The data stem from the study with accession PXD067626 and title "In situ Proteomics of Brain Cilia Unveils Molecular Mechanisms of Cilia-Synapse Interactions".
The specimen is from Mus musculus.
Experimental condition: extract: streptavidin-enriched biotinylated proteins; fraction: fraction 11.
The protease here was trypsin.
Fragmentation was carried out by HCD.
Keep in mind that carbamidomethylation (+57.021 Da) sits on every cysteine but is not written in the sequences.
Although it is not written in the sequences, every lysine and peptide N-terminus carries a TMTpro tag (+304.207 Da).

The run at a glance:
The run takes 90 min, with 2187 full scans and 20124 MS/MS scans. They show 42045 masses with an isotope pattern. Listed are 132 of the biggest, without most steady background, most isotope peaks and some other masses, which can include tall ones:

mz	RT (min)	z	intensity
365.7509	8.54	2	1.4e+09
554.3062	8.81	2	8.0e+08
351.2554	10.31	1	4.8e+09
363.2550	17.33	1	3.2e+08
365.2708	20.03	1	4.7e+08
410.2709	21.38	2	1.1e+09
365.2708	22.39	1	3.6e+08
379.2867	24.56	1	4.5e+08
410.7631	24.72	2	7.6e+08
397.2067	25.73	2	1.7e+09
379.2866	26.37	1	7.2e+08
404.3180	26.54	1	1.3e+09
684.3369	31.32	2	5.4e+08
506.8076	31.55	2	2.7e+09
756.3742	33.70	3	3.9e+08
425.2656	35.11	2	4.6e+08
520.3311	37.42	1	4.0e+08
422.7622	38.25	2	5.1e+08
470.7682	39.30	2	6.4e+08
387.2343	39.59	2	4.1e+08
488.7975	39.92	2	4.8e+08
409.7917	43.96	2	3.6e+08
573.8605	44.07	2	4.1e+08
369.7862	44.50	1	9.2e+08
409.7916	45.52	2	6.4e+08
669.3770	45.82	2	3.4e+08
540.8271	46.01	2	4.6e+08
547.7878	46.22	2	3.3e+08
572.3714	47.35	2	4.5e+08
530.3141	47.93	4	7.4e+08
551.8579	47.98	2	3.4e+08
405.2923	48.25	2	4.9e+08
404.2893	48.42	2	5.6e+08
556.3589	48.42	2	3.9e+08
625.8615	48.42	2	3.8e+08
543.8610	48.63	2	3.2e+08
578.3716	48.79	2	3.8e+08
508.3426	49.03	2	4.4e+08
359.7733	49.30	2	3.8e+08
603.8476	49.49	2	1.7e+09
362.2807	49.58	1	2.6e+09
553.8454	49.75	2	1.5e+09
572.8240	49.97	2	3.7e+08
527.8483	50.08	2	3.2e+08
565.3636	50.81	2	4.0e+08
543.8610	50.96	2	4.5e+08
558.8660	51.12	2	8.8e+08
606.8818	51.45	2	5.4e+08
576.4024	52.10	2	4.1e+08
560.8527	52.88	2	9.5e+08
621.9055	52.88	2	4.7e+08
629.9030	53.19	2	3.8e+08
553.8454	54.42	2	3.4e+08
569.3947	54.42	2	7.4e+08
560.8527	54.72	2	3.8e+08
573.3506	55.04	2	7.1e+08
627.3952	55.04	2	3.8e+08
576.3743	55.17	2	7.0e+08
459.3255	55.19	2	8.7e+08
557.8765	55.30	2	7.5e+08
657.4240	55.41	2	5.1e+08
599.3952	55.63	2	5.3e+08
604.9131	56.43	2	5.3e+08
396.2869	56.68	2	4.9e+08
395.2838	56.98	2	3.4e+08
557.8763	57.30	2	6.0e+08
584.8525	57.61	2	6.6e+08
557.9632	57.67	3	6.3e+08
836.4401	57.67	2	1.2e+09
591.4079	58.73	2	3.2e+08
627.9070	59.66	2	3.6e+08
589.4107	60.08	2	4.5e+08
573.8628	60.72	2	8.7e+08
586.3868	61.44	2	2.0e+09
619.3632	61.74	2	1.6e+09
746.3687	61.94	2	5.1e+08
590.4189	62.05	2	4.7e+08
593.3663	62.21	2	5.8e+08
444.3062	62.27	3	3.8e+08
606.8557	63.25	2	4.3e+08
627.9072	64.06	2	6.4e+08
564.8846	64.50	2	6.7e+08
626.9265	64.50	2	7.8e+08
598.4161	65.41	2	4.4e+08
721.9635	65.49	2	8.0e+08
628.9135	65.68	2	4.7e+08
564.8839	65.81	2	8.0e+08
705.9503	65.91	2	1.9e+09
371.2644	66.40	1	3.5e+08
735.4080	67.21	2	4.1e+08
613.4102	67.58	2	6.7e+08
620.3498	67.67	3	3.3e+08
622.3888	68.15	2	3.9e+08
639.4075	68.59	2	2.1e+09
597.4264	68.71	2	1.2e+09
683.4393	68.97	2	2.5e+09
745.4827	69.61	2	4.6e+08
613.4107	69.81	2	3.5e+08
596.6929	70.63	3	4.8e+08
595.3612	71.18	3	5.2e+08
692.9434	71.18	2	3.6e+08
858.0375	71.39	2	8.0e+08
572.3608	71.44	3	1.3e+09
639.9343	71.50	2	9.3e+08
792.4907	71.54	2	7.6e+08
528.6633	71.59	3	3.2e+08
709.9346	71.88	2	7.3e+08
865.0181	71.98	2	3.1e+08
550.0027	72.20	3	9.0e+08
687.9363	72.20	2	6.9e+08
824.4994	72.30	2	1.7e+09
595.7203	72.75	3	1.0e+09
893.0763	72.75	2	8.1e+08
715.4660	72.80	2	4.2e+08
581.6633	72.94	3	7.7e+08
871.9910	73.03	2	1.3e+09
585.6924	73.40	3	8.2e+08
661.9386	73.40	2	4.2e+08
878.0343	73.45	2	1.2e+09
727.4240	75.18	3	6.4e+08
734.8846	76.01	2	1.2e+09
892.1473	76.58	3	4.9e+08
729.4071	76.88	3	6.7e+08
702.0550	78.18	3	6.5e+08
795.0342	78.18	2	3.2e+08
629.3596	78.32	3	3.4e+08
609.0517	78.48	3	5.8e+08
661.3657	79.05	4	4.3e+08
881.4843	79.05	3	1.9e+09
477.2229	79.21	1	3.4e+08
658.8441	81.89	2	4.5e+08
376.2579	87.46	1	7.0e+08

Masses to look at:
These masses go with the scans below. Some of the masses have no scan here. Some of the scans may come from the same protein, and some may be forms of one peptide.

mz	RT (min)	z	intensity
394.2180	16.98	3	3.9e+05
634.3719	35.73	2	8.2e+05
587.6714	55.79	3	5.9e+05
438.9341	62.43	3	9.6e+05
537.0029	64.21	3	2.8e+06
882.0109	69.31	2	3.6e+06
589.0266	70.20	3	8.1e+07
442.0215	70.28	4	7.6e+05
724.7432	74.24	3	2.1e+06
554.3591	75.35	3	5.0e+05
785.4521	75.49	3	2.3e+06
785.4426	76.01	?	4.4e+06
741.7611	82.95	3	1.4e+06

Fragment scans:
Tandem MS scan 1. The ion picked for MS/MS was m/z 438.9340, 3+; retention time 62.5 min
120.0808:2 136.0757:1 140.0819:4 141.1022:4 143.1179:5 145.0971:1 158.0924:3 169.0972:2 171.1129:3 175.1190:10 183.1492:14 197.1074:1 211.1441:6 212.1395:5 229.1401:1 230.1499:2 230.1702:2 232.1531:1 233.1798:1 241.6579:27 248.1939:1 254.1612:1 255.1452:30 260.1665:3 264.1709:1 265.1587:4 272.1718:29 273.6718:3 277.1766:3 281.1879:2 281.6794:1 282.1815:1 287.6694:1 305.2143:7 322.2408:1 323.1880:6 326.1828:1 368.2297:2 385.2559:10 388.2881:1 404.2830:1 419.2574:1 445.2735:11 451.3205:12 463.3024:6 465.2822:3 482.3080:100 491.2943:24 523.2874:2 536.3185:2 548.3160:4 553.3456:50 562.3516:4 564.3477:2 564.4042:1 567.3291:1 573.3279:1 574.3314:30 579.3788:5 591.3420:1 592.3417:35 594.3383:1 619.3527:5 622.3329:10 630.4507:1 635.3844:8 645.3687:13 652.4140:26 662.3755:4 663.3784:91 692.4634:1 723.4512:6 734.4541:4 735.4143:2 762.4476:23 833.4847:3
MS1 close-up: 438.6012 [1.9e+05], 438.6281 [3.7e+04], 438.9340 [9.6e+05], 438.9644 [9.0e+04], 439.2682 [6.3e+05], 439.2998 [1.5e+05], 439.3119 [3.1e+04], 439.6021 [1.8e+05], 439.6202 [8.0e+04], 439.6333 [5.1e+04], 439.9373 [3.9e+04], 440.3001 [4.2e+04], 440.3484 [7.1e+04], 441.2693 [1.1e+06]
Match: WTAVAPLPR
P(correct): 0.99
Peak annotations: 141.1022 -> internal AP-CO | 143.1179 -> internal AV-CO | 158.0924 -> y1-NH3 | 169.0972 -> internal AP | 171.1129 -> internal AV | 175.1190 -> y1 | 183.1492 -> internal PL-CO | 211.1441 -> internal PL | 241.6579 -> y4++ | 254.1612 -> y2-H2O | 255.1452 -> y2-NH3 | 272.1718 -> y2 | 277.1766 -> y5++ | 282.1815 -> internal APL | 305.2143 -> whole tag | 368.2297 -> y3-NH3 | 385.2559 -> y3 | 463.3024 -> a1 | 465.2822 -> y4-NH3 | 482.3080 -> y4 | 491.2943 -> b1 | 536.3185 -> y5-NH3 | 553.3456 -> y5 | 564.3477 -> a2 | 574.3314 -> b2-H2O | 592.3417 -> b2 | 635.3844 -> a3 | 645.3687 -> b3-H2O | 652.4140 -> y6 | 663.3784 -> b3 | 723.4512 -> y7 | 734.4541 -> a4 | 762.4476 -> b4 | 833.4847 -> b5

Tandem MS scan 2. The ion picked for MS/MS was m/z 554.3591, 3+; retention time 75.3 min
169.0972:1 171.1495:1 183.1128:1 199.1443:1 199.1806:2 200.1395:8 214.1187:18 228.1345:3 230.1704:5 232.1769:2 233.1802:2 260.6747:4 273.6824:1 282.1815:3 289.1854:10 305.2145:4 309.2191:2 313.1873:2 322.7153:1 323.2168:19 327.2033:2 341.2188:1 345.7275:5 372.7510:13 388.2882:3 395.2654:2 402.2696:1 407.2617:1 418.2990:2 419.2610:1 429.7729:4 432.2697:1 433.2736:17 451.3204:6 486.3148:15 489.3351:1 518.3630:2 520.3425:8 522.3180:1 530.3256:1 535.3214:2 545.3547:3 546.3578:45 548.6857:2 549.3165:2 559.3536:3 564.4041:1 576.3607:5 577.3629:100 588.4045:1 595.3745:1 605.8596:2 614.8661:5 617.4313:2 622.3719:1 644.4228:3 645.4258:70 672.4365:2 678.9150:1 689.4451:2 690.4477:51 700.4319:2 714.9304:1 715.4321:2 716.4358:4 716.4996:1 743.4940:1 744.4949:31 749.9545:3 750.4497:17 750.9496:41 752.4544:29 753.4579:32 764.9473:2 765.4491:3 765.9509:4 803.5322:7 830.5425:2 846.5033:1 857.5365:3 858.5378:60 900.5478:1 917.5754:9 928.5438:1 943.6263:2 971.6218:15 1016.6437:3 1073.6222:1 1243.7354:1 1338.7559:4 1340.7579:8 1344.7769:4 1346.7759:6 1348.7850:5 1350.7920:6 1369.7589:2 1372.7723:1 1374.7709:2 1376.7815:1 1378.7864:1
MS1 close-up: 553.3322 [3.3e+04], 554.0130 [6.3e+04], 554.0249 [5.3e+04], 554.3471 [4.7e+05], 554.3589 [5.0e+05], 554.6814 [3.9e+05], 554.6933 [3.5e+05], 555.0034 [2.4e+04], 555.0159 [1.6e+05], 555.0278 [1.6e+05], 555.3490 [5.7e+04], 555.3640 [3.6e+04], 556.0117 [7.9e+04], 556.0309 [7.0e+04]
Match: QIVVNLLGS(-18.01)K
P(correct): 0.90
Peak annotations: 171.1495 -> internal VV-CO | 199.1443 -> internal VV | 200.1395 -> internal NL-CO | 214.1187 -> internal VN | 228.1345 -> internal NL | 260.6747 -> y2++ | 289.1854 -> y3++ | 305.2145 -> whole tag | 313.1873 -> internal VVN | 327.2033 -> internal VNL | 341.2188 -> internal NLL | 345.7275 -> y4++ | 402.2696 -> y5++ | 433.2736 -> b1 | 451.3204 -> y1 | 518.3630 -> a2 | 520.3425 -> y2 | 546.3578 -> b2 | 548.6857 -> parent-NH3+++ | 559.3536 -> y3-H2O | 577.3629 -> y3 | 617.4313 -> a3 | 645.4258 -> b3 | 672.4365 -> y4-H2O | 690.4477 -> y4 | 716.4996 -> a4 | 744.4949 -> b4 | 803.5322 -> y5 | 830.5425 -> a5 | 858.5378 -> b5 | 900.5478 -> y6-NH3 | 917.5754 -> y6 | 943.6263 -> a6 | 971.6218 -> b6 | 1016.6437 -> y7

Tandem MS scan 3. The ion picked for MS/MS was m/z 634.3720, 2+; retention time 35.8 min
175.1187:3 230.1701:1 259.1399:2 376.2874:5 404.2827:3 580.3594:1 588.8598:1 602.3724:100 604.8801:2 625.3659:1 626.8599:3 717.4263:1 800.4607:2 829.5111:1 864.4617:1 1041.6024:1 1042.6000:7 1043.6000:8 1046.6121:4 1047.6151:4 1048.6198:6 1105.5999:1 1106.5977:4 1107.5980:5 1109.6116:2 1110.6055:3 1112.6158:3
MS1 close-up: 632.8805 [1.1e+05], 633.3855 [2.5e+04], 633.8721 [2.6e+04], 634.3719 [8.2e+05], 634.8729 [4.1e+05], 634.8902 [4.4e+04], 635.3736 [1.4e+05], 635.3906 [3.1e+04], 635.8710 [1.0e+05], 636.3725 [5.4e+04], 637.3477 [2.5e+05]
Match: VM(+15.99)ATIGVTR
P(correct): 0.90
Peak annotations: 175.1187 -> y1 | 259.1399 -> y2-NH3 | 376.2874 -> a1 | 404.2827 -> b1 | 602.3724 -> parent-CH4SO++ | 625.3659 -> parent-H2O++ | 717.4263 -> y7 | 800.4607 -> y8-CH4SO | 829.5111 -> b6-CH4SO | 864.4617 -> y8

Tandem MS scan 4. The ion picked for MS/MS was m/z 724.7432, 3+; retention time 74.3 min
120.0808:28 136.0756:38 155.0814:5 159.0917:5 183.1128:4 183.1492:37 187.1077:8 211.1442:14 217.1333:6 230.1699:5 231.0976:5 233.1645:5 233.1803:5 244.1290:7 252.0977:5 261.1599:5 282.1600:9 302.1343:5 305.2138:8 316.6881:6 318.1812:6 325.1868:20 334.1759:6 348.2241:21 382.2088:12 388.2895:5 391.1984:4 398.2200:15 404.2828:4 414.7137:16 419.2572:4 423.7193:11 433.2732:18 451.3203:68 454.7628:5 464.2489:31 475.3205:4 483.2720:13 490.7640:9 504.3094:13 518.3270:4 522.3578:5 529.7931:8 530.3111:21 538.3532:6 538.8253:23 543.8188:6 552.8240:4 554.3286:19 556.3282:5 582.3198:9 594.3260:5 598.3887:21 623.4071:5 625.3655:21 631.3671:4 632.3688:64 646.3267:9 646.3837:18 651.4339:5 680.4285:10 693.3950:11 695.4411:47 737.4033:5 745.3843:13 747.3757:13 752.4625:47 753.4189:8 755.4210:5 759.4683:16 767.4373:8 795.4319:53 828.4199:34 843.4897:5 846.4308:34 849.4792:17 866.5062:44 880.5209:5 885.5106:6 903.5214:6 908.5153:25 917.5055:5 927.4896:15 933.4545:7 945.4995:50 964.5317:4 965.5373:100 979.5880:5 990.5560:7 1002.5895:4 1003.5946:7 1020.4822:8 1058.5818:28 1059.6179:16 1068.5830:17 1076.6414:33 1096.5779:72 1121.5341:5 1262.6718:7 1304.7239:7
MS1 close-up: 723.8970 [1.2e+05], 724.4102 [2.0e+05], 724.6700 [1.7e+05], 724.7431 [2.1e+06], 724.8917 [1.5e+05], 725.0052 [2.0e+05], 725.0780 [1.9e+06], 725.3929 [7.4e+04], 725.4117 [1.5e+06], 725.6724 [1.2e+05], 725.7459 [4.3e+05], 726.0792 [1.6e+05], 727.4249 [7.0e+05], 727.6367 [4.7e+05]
Match: QAQYLGMPINGPFK
P(correct): 0.99
Peak annotations: 120.0808 -> Imm-F | 136.0756 -> Imm-Y | 155.0814 -> internal GP | 183.1492 -> internal PI-CO | 211.1442 -> internal PI | 305.2138 -> whole tag | 325.1868 -> internal PIN | 334.1759 -> internal YLG | 348.2241 -> y3++ | 382.2088 -> internal PING | 433.2732 -> b1 | 451.3203 -> y1 | 504.3094 -> b2 | 530.3111 -> y7-NH3++ | 538.8253 -> y7++ | 598.3887 -> y2 | 632.3688 -> b3 | 695.4411 -> y3 | 752.4625 -> y4 | 767.4373 -> a4 | 795.4319 -> b4 | 849.4792 -> y5-NH3 | 866.5062 -> y5 | 880.5209 -> a5 | 908.5153 -> b5 | 965.5373 -> b6 | 979.5880 -> y6 | 1059.6179 -> y7-NH3 | 1068.5830 -> a7 | 1076.6414 -> y7 | 1096.5779 -> b7

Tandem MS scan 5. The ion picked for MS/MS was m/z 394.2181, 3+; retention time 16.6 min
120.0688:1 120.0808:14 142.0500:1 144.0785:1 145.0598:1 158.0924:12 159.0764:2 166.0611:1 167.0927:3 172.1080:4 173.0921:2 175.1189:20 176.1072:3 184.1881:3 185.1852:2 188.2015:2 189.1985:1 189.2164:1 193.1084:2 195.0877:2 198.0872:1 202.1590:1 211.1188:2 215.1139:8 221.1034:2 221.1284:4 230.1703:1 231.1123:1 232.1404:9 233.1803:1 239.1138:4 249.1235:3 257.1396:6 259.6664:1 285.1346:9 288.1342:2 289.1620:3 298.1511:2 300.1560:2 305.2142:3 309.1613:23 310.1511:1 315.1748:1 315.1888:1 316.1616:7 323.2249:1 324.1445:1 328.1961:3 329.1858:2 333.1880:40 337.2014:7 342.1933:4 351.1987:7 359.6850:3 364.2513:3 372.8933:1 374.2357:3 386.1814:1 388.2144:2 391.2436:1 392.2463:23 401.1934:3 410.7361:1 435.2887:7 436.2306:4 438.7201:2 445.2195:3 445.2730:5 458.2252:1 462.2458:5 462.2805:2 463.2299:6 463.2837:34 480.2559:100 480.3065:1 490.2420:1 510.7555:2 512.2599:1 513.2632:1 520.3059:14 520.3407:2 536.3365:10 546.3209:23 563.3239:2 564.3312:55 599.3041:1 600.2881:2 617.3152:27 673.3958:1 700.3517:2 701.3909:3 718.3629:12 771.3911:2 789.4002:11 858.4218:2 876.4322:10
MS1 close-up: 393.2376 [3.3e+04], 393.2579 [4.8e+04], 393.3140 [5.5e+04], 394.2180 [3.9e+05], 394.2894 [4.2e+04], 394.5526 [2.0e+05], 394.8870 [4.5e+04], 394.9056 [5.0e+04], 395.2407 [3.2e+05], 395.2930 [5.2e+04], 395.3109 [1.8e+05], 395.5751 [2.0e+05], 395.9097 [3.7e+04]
Match: SATHFTGR
P(correct): 0.99
Peak annotations: 120.0808 -> Imm-F | 158.0924 -> y1-NH3 | 159.0764 -> internal TG | 173.0921 -> internal AT | 175.1189 -> y1 | 211.1188 -> internal TH-CO | 215.1139 -> y2-NH3 | 221.1034 -> internal TH-H2O | 221.1284 -> internal FT-CO | 231.1123 -> internal FT-H2O | 232.1404 -> y2 | 239.1138 -> internal TH | 249.1235 -> internal FT | 257.1396 -> internal HF-CO | 285.1346 -> internal HF | 300.1560 -> y5-H2O++ | 305.2142 -> whole tag | 309.1613 -> y5++ | 310.1511 -> internal ATH | 315.1748 -> y3-H2O | 316.1616 -> y3-NH3 | 333.1880 -> y3 | 342.1933 -> b4-H2O++ | 351.1987 -> b4++ | 359.6850 -> y6++ | 364.2513 -> a1 | 386.1814 -> internal THF | 388.2144 -> parent-H2O+++ | 392.2463 -> b1 | 435.2887 -> a2 | 445.2730 -> b2-H2O | 462.2458 -> y4-H2O | 463.2299 -> y4-NH3 | 463.2837 -> b2 | 480.2559 -> y4 | 536.3365 -> a3 | 546.3209 -> b3-H2O | 564.3312 -> b3 | 599.3041 -> y5-H2O | 600.2881 -> y5-NH3 | 617.3152 -> y5 | 673.3958 -> a4 | 700.3517 -> y6-H2O | 701.3909 -> b4 | 718.3629 -> y6 | 771.3911 -> y7-H2O | 789.4002 -> y7

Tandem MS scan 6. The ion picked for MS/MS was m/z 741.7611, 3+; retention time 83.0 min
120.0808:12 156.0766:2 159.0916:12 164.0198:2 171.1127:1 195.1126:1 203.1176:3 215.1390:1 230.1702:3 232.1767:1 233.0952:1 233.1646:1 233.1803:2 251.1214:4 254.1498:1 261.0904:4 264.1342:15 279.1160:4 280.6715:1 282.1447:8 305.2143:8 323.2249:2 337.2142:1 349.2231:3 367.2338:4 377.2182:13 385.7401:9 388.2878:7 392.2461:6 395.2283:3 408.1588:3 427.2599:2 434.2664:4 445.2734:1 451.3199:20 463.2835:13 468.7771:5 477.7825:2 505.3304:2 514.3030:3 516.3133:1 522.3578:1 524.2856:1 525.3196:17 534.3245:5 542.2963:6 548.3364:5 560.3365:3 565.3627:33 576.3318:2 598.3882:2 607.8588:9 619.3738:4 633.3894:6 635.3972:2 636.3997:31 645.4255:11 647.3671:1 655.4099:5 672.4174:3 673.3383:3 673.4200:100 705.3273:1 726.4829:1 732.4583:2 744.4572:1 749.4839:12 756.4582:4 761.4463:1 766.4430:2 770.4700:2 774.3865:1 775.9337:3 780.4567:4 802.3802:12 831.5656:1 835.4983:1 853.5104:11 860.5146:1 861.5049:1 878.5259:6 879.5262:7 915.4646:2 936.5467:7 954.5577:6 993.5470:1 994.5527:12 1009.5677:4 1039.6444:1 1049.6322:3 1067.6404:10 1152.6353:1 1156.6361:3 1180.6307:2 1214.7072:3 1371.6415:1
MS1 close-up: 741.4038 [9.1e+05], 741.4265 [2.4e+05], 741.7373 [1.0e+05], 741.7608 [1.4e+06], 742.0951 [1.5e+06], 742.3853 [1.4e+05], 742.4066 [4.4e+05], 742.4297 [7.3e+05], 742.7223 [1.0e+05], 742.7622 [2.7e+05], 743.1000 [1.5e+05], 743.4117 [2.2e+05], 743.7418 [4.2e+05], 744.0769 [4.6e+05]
Match: SAPLPPSIFMELANK
P(correct): 0.99
Peak annotations: 120.0808 -> Imm-F | 195.1126 -> internal PP | 233.0952 -> internal ME-CO | 251.1214 -> internal FM-CO | 261.0904 -> internal ME | 264.1342 -> internal PPS-H2O | 279.1160 -> internal FM | 282.1447 -> internal PPS | 305.2143 -> whole tag | 392.2461 -> b1 | 395.2283 -> internal LPPS | 408.1588 -> internal FME | 445.2734 -> b2-H2O | 451.3199 -> y1 | 463.2835 -> b2 | 542.2963 -> internal PPSIF | 548.3364 -> y2-NH3 | 560.3365 -> b3 | 565.3627 -> y2 | 619.3738 -> y3-NH3 | 636.3997 -> y3 | 645.4255 -> a4 | 655.4099 -> b4-H2O | 673.3383 -> internal PPSIFM | 673.4200 -> b4 | 705.3273 -> internal PSIFME | 732.4583 -> y4-NH3 | 749.4839 -> y4 | 770.4700 -> b5 | 775.9337 -> y11++ | 860.5146 -> y5-H2O | 861.5049 -> y5-NH3 | 878.5259 -> y5 | 879.5262 -> y5 iso1 | 936.5467 -> b7-H2O | 954.5577 -> b7 | 1009.5677 -> y6 | 1039.6444 -> a8 | 1049.6322 -> b8-H2O | 1067.6404 -> b8 | 1156.6361 -> y7 | 1214.7072 -> b9

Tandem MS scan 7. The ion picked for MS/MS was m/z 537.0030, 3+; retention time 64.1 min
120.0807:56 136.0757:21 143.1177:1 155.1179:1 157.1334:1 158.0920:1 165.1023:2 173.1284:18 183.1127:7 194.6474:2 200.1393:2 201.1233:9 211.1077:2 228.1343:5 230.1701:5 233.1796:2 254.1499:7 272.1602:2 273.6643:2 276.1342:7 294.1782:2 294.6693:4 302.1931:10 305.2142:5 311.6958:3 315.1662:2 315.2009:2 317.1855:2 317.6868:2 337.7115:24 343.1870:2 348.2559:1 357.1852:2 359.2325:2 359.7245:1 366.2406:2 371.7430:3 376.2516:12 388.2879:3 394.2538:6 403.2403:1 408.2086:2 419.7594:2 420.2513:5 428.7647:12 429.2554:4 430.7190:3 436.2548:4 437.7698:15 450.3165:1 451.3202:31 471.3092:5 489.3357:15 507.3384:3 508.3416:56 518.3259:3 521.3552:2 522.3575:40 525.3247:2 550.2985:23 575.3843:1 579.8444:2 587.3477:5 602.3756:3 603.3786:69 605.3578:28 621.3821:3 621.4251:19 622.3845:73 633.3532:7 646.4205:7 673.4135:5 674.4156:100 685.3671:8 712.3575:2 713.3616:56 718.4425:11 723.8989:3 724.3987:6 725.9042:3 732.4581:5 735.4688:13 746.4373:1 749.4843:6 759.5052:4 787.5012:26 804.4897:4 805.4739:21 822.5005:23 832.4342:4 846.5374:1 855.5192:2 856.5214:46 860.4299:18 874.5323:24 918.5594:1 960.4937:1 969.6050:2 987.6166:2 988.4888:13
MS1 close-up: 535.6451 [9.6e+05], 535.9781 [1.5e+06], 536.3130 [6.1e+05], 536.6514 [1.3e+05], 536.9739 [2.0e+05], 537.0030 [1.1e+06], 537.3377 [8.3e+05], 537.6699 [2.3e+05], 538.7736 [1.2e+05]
Match: ALNALSLNGK
P(correct): 0.99
Peak annotations: 173.1284 -> internal LS-CO | 183.1127 -> internal LS-H2O | 200.1393 -> internal LN-CO | 201.1233 -> internal LS | 228.1343 -> internal LN | 254.1499 -> internal ALS-H2O | 272.1602 -> internal ALS | 305.2142 -> whole tag | 311.6958 -> y3++ | 315.1662 -> internal SLN | 348.2559 -> a1 | 359.7245 -> y4-NH3++ | 376.2516 -> b1 | 403.2403 -> y5-NH3++ | 451.3202 -> y1 | 489.3357 -> b2 | 508.3416 -> y2 | 575.3843 -> a3 | 603.3786 -> b3 | 605.3578 -> y3-NH3 | 622.3845 -> y3 | 646.4205 -> a4 | 674.4156 -> b4 | 718.4425 -> y4-NH3 | 735.4688 -> y4 | 759.5052 -> a5 | 787.5012 -> b5 | 804.4897 -> y5-H2O | 805.4739 -> y5-NH3 | 822.5005 -> y5 | 846.5374 -> a6 | 856.5214 -> b6-H2O | 874.5323 -> b6 | 918.5594 -> y6-NH3 | 969.6050 -> b7-H2O | 987.6166 -> b7

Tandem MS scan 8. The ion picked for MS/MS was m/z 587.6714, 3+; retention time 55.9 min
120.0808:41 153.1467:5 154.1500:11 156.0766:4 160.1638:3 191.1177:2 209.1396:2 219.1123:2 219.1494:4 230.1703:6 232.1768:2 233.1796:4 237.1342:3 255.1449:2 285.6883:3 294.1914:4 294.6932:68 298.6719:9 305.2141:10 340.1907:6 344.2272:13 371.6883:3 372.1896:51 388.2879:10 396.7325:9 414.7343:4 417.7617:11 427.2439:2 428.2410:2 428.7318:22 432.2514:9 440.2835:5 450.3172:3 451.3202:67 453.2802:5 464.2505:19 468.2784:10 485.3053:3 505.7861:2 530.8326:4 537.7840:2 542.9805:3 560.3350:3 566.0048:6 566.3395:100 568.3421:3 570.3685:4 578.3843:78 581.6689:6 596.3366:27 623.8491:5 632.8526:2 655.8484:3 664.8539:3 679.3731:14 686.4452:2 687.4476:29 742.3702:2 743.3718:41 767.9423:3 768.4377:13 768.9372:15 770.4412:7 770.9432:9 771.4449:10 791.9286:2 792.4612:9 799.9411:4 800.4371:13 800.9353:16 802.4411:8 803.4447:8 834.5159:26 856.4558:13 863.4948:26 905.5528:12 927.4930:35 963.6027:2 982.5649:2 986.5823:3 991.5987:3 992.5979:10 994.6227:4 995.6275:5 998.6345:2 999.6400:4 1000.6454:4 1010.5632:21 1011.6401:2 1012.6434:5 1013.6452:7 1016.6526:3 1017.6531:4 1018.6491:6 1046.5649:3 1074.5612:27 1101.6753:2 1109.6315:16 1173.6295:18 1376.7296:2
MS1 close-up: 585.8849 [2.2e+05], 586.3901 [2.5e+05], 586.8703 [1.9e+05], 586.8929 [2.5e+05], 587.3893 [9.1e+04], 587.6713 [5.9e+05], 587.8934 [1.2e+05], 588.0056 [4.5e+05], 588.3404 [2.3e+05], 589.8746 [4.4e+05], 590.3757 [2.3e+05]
Match: YQM(+15.99)LAFVHK
P(correct): 0.99
Peak annotations: 120.0808 -> Imm-F | 294.6932 -> y2++ | 305.2141 -> whole tag | 344.2272 -> y3++ | 417.7617 -> y4++ | 440.2835 -> a1 | 451.3202 -> y1 | 453.2802 -> y5++ | 468.2784 -> b1 | 566.3395 -> parent-CH4SO+++ | 568.3421 -> a2 | 570.3685 -> y2-H2O | 581.6689 -> parent-H2O+++ | 596.3366 -> b2 | 655.8484 -> b8++ | 679.3731 -> b3-CH4SO | 687.4476 -> y3 | 743.3718 -> b3 | 792.4612 -> b4-CH4SO | 834.5159 -> y4 | 856.4558 -> b4 | 863.4948 -> b5-CH4SO | 905.5528 -> y5 | 927.4930 -> b5 | 1010.5632 -> b6-CH4SO | 1046.5649 -> a6 | 1074.5612 -> b6 | 1101.6753 -> y7-CH4SO | 1109.6315 -> b7-CH4SO | 1173.6295 -> b7

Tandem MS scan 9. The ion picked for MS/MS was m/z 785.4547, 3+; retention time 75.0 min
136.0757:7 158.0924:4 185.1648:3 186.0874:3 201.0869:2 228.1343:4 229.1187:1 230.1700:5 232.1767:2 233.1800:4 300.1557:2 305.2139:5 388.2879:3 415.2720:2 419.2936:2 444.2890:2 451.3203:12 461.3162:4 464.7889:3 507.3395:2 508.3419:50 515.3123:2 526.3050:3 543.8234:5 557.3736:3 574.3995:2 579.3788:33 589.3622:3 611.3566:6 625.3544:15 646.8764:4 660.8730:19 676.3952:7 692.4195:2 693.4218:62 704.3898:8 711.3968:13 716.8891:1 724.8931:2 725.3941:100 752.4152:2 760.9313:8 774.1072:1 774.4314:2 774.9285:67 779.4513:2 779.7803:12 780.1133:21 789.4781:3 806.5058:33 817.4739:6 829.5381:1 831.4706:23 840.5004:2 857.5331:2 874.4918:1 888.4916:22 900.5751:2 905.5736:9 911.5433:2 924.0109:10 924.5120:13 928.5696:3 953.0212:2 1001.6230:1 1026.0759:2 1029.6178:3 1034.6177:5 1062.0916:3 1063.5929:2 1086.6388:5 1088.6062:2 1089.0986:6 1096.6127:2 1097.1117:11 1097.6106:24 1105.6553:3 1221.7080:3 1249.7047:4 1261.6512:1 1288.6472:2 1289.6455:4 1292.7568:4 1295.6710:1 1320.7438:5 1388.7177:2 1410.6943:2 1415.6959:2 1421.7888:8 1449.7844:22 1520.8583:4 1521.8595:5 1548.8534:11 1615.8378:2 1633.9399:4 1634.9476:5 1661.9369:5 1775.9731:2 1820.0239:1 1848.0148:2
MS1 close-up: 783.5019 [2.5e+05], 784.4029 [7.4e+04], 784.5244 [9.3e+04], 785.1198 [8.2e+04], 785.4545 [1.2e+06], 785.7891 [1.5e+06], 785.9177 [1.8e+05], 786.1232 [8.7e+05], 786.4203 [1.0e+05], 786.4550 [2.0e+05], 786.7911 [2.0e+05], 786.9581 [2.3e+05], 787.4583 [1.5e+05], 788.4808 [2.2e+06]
Match: RLPWATGYAEVINAGK
P(correct): 0.99
Peak annotations: 136.0757 -> Imm-Y | 158.0924 -> internal NA-CO | 186.0874 -> internal NA | 201.0869 -> internal AE | 228.1343 -> internal IN | 229.1187 -> internal EV | 300.1557 -> internal AEV | 305.2139 -> whole tag | 451.3203 -> y1 | 461.3162 -> b1 | 464.7889 -> b5++ | 508.3419 -> y2 | 515.3123 -> b6++ | 543.8234 -> b7++ | 557.3736 -> b2-NH3 | 574.3995 -> b2 | 579.3788 -> y3 | 625.3544 -> b8++ | 660.8730 -> b9++ | 676.3952 -> y4-NH3 | 693.4218 -> y4 | 725.3941 -> b10++ | 774.9285 -> b11++ | 779.4513 -> parent-H2O+++ | 779.7803 -> parent-NH3+++ | 780.1133 -> parent-NH3+++ iso1 | 789.4781 -> y5-NH3 | 806.5058 -> y5 | 829.5381 -> a4 | 831.4706 -> b12++ | 840.5004 -> b4-NH3 | 857.5331 -> b4 | 888.4916 -> b13++ | 900.5751 -> a5 | 905.5736 -> y6 | 911.5433 -> b5-NH3 | 924.0109 -> b14++ | 924.5120 -> b14++ iso1 | 928.5696 -> b5 | 1001.6230 -> a6 | 1029.6178 -> b6 | 1034.6177 -> y7 | 1086.6388 -> b7 | 1105.6553 -> y8 | 1221.7080 -> a8 | 1249.7047 -> b8 | 1320.7438 -> b9 | 1421.7888 -> a10 | 1449.7844 -> b10 | 1520.8583 -> a11 | 1521.8595 -> a11 iso1 | 1548.8534 -> b11 | 1633.9399 -> a12 | 1634.9476 -> a12 iso1 | 1661.9369 -> b12 | 1775.9731 -> b13

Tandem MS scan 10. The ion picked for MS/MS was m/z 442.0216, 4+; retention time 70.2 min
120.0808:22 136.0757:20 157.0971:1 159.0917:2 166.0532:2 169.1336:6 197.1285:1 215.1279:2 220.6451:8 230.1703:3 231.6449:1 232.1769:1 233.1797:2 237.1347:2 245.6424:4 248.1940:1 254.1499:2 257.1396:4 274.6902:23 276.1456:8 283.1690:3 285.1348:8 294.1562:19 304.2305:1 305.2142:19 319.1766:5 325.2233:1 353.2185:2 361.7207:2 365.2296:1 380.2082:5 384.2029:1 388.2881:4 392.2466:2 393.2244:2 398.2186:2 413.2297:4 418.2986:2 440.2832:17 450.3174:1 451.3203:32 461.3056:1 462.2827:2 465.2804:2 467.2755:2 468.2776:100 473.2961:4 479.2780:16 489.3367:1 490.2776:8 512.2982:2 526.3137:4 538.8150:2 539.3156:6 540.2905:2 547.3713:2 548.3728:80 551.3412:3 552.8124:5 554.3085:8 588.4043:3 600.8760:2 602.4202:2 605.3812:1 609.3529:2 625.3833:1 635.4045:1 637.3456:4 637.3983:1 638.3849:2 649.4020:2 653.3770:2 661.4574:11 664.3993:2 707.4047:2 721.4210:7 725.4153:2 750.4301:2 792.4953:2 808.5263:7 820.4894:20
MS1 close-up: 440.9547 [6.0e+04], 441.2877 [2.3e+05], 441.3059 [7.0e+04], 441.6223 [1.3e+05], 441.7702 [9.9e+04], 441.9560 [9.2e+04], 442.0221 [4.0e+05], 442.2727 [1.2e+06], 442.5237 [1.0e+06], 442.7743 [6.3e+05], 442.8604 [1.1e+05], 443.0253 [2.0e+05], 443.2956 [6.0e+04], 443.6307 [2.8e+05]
Match: YPVGVHFLPK
P(correct): 0.99
Peak annotations: 120.0808 -> Imm-F | 136.0757 -> Imm-Y | 157.0971 -> internal VG | 169.1336 -> internal PV-CO | 197.1285 -> internal PV | 237.1347 -> internal VH | 254.1499 -> internal PVG | 257.1396 -> internal HF-CO | 274.6902 -> y2++ | 285.1348 -> internal HF | 294.1562 -> internal GVH | 305.2142 -> whole tag | 353.2185 -> internal PVGV | 384.2029 -> internal VHF | 393.2244 -> internal VGVH | 398.2186 -> internal HFL | 440.2832 -> a1 | 451.3203 -> y1 | 468.2776 -> b1 | 473.2961 -> y5++ | 479.2780 -> b6++ | 490.2776 -> internal PVGVH | 548.3728 -> y2 | 551.3412 -> y7++ | 552.8124 -> b7++ | 600.8760 -> y8++ | 609.3529 -> b8++ | 637.3456 -> internal PVGVHF | 649.4020 -> y9++ | 661.4574 -> y3 | 664.3993 -> b3 | 721.4210 -> b4 | 792.4953 -> a5 | 808.5263 -> y4 | 820.4894 -> b5

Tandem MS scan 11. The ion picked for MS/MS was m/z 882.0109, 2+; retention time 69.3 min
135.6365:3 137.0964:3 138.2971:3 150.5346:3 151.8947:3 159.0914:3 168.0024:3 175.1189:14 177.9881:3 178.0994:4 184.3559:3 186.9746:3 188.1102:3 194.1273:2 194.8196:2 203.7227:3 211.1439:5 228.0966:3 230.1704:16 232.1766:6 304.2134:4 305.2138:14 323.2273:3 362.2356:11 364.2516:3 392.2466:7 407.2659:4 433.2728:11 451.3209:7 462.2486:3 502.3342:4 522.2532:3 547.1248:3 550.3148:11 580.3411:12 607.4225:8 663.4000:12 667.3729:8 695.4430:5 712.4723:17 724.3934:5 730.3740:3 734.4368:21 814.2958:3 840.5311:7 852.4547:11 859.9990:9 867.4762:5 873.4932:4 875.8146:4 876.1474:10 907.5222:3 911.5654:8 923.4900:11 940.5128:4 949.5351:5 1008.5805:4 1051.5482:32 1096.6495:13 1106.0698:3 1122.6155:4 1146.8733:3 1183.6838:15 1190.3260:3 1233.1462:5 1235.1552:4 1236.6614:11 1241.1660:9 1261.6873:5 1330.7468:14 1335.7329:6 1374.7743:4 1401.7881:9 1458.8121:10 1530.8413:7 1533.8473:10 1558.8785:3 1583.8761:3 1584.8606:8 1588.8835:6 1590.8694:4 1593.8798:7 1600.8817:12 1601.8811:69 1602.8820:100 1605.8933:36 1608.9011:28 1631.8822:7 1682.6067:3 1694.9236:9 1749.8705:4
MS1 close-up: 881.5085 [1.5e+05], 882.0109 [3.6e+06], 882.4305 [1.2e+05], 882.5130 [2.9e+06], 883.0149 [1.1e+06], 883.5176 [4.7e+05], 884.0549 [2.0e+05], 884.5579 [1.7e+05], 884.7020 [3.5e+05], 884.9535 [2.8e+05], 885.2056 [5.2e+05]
Match: GAFSGQAQPLLTLR
P(correct): 0.99
Peak annotations: 175.1189 -> y1 | 305.2138 -> whole tag | 362.2356 -> b1 | 433.2728 -> b2 | 502.3342 -> y4 | 580.3411 -> b3 | 667.3729 -> b4 | 695.4430 -> y6-NH3 | 712.4723 -> y6 | 724.3934 -> b5 | 840.5311 -> y7 | 852.4547 -> b6 | 873.4932 -> parent-NH3++ | 911.5654 -> y8 | 923.4900 -> b7 | 1051.5482 -> b8 | 1096.6495 -> y10 | 1183.6838 -> y11 | 1261.6873 -> b10 | 1330.7468 -> y12 | 1374.7743 -> b11 | 1401.7881 -> y13

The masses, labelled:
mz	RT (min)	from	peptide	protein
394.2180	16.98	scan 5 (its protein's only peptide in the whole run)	SATHFTGR	Naxe (rests on one peptide)
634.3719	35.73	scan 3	VM(+15.99)ATIGVTR	Ppm1h (or a close relative)
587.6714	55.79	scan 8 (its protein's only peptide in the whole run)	YQM(+15.99)LAFVHK	Git1 (rests on one peptide)
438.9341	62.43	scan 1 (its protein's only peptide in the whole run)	WTAVAPLPR	Kbtbd11 (rests on one peptide)
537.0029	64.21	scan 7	ALNALSLNGK	Synj1
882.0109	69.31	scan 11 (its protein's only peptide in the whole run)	GAFSGQAQPLLTLR	Tbc1d5 (rests on one peptide)
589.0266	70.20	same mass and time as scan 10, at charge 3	YPVGVHFLPK	Ahcy
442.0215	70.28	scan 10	YPVGVHFLPK	Ahcy
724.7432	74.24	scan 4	QAQYLGMPINGPFK	Ahcy
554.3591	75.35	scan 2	QIVVNLLGS(-18.01)K	Synj1
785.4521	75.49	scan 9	RLPWATGYAEVINAGK	Ppm1h
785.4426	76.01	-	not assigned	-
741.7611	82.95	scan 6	SAPLPPSIFMELANK	Fdps

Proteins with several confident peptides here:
- Scans 2 and 7: 2 peptides of Synaptojanin-1 (Synj1, Q8CHC4). These scans cover residues 296-305 and 948-957 of its 1574 residues.
- Scans 3 and 9: 2 peptides of Protein phosphatase 1H (Ppm1h, Q3UYC0). These scans cover residues 73-88 and 381-389 of its 513 residues. 1 of the peptides could also come from a close relative.
- Scans 4 and 10: 2 peptides of Adenosylhomocysteinase (Ahcy, P50247). These scans cover residues 379-388 and 413-426 of its 432 residues.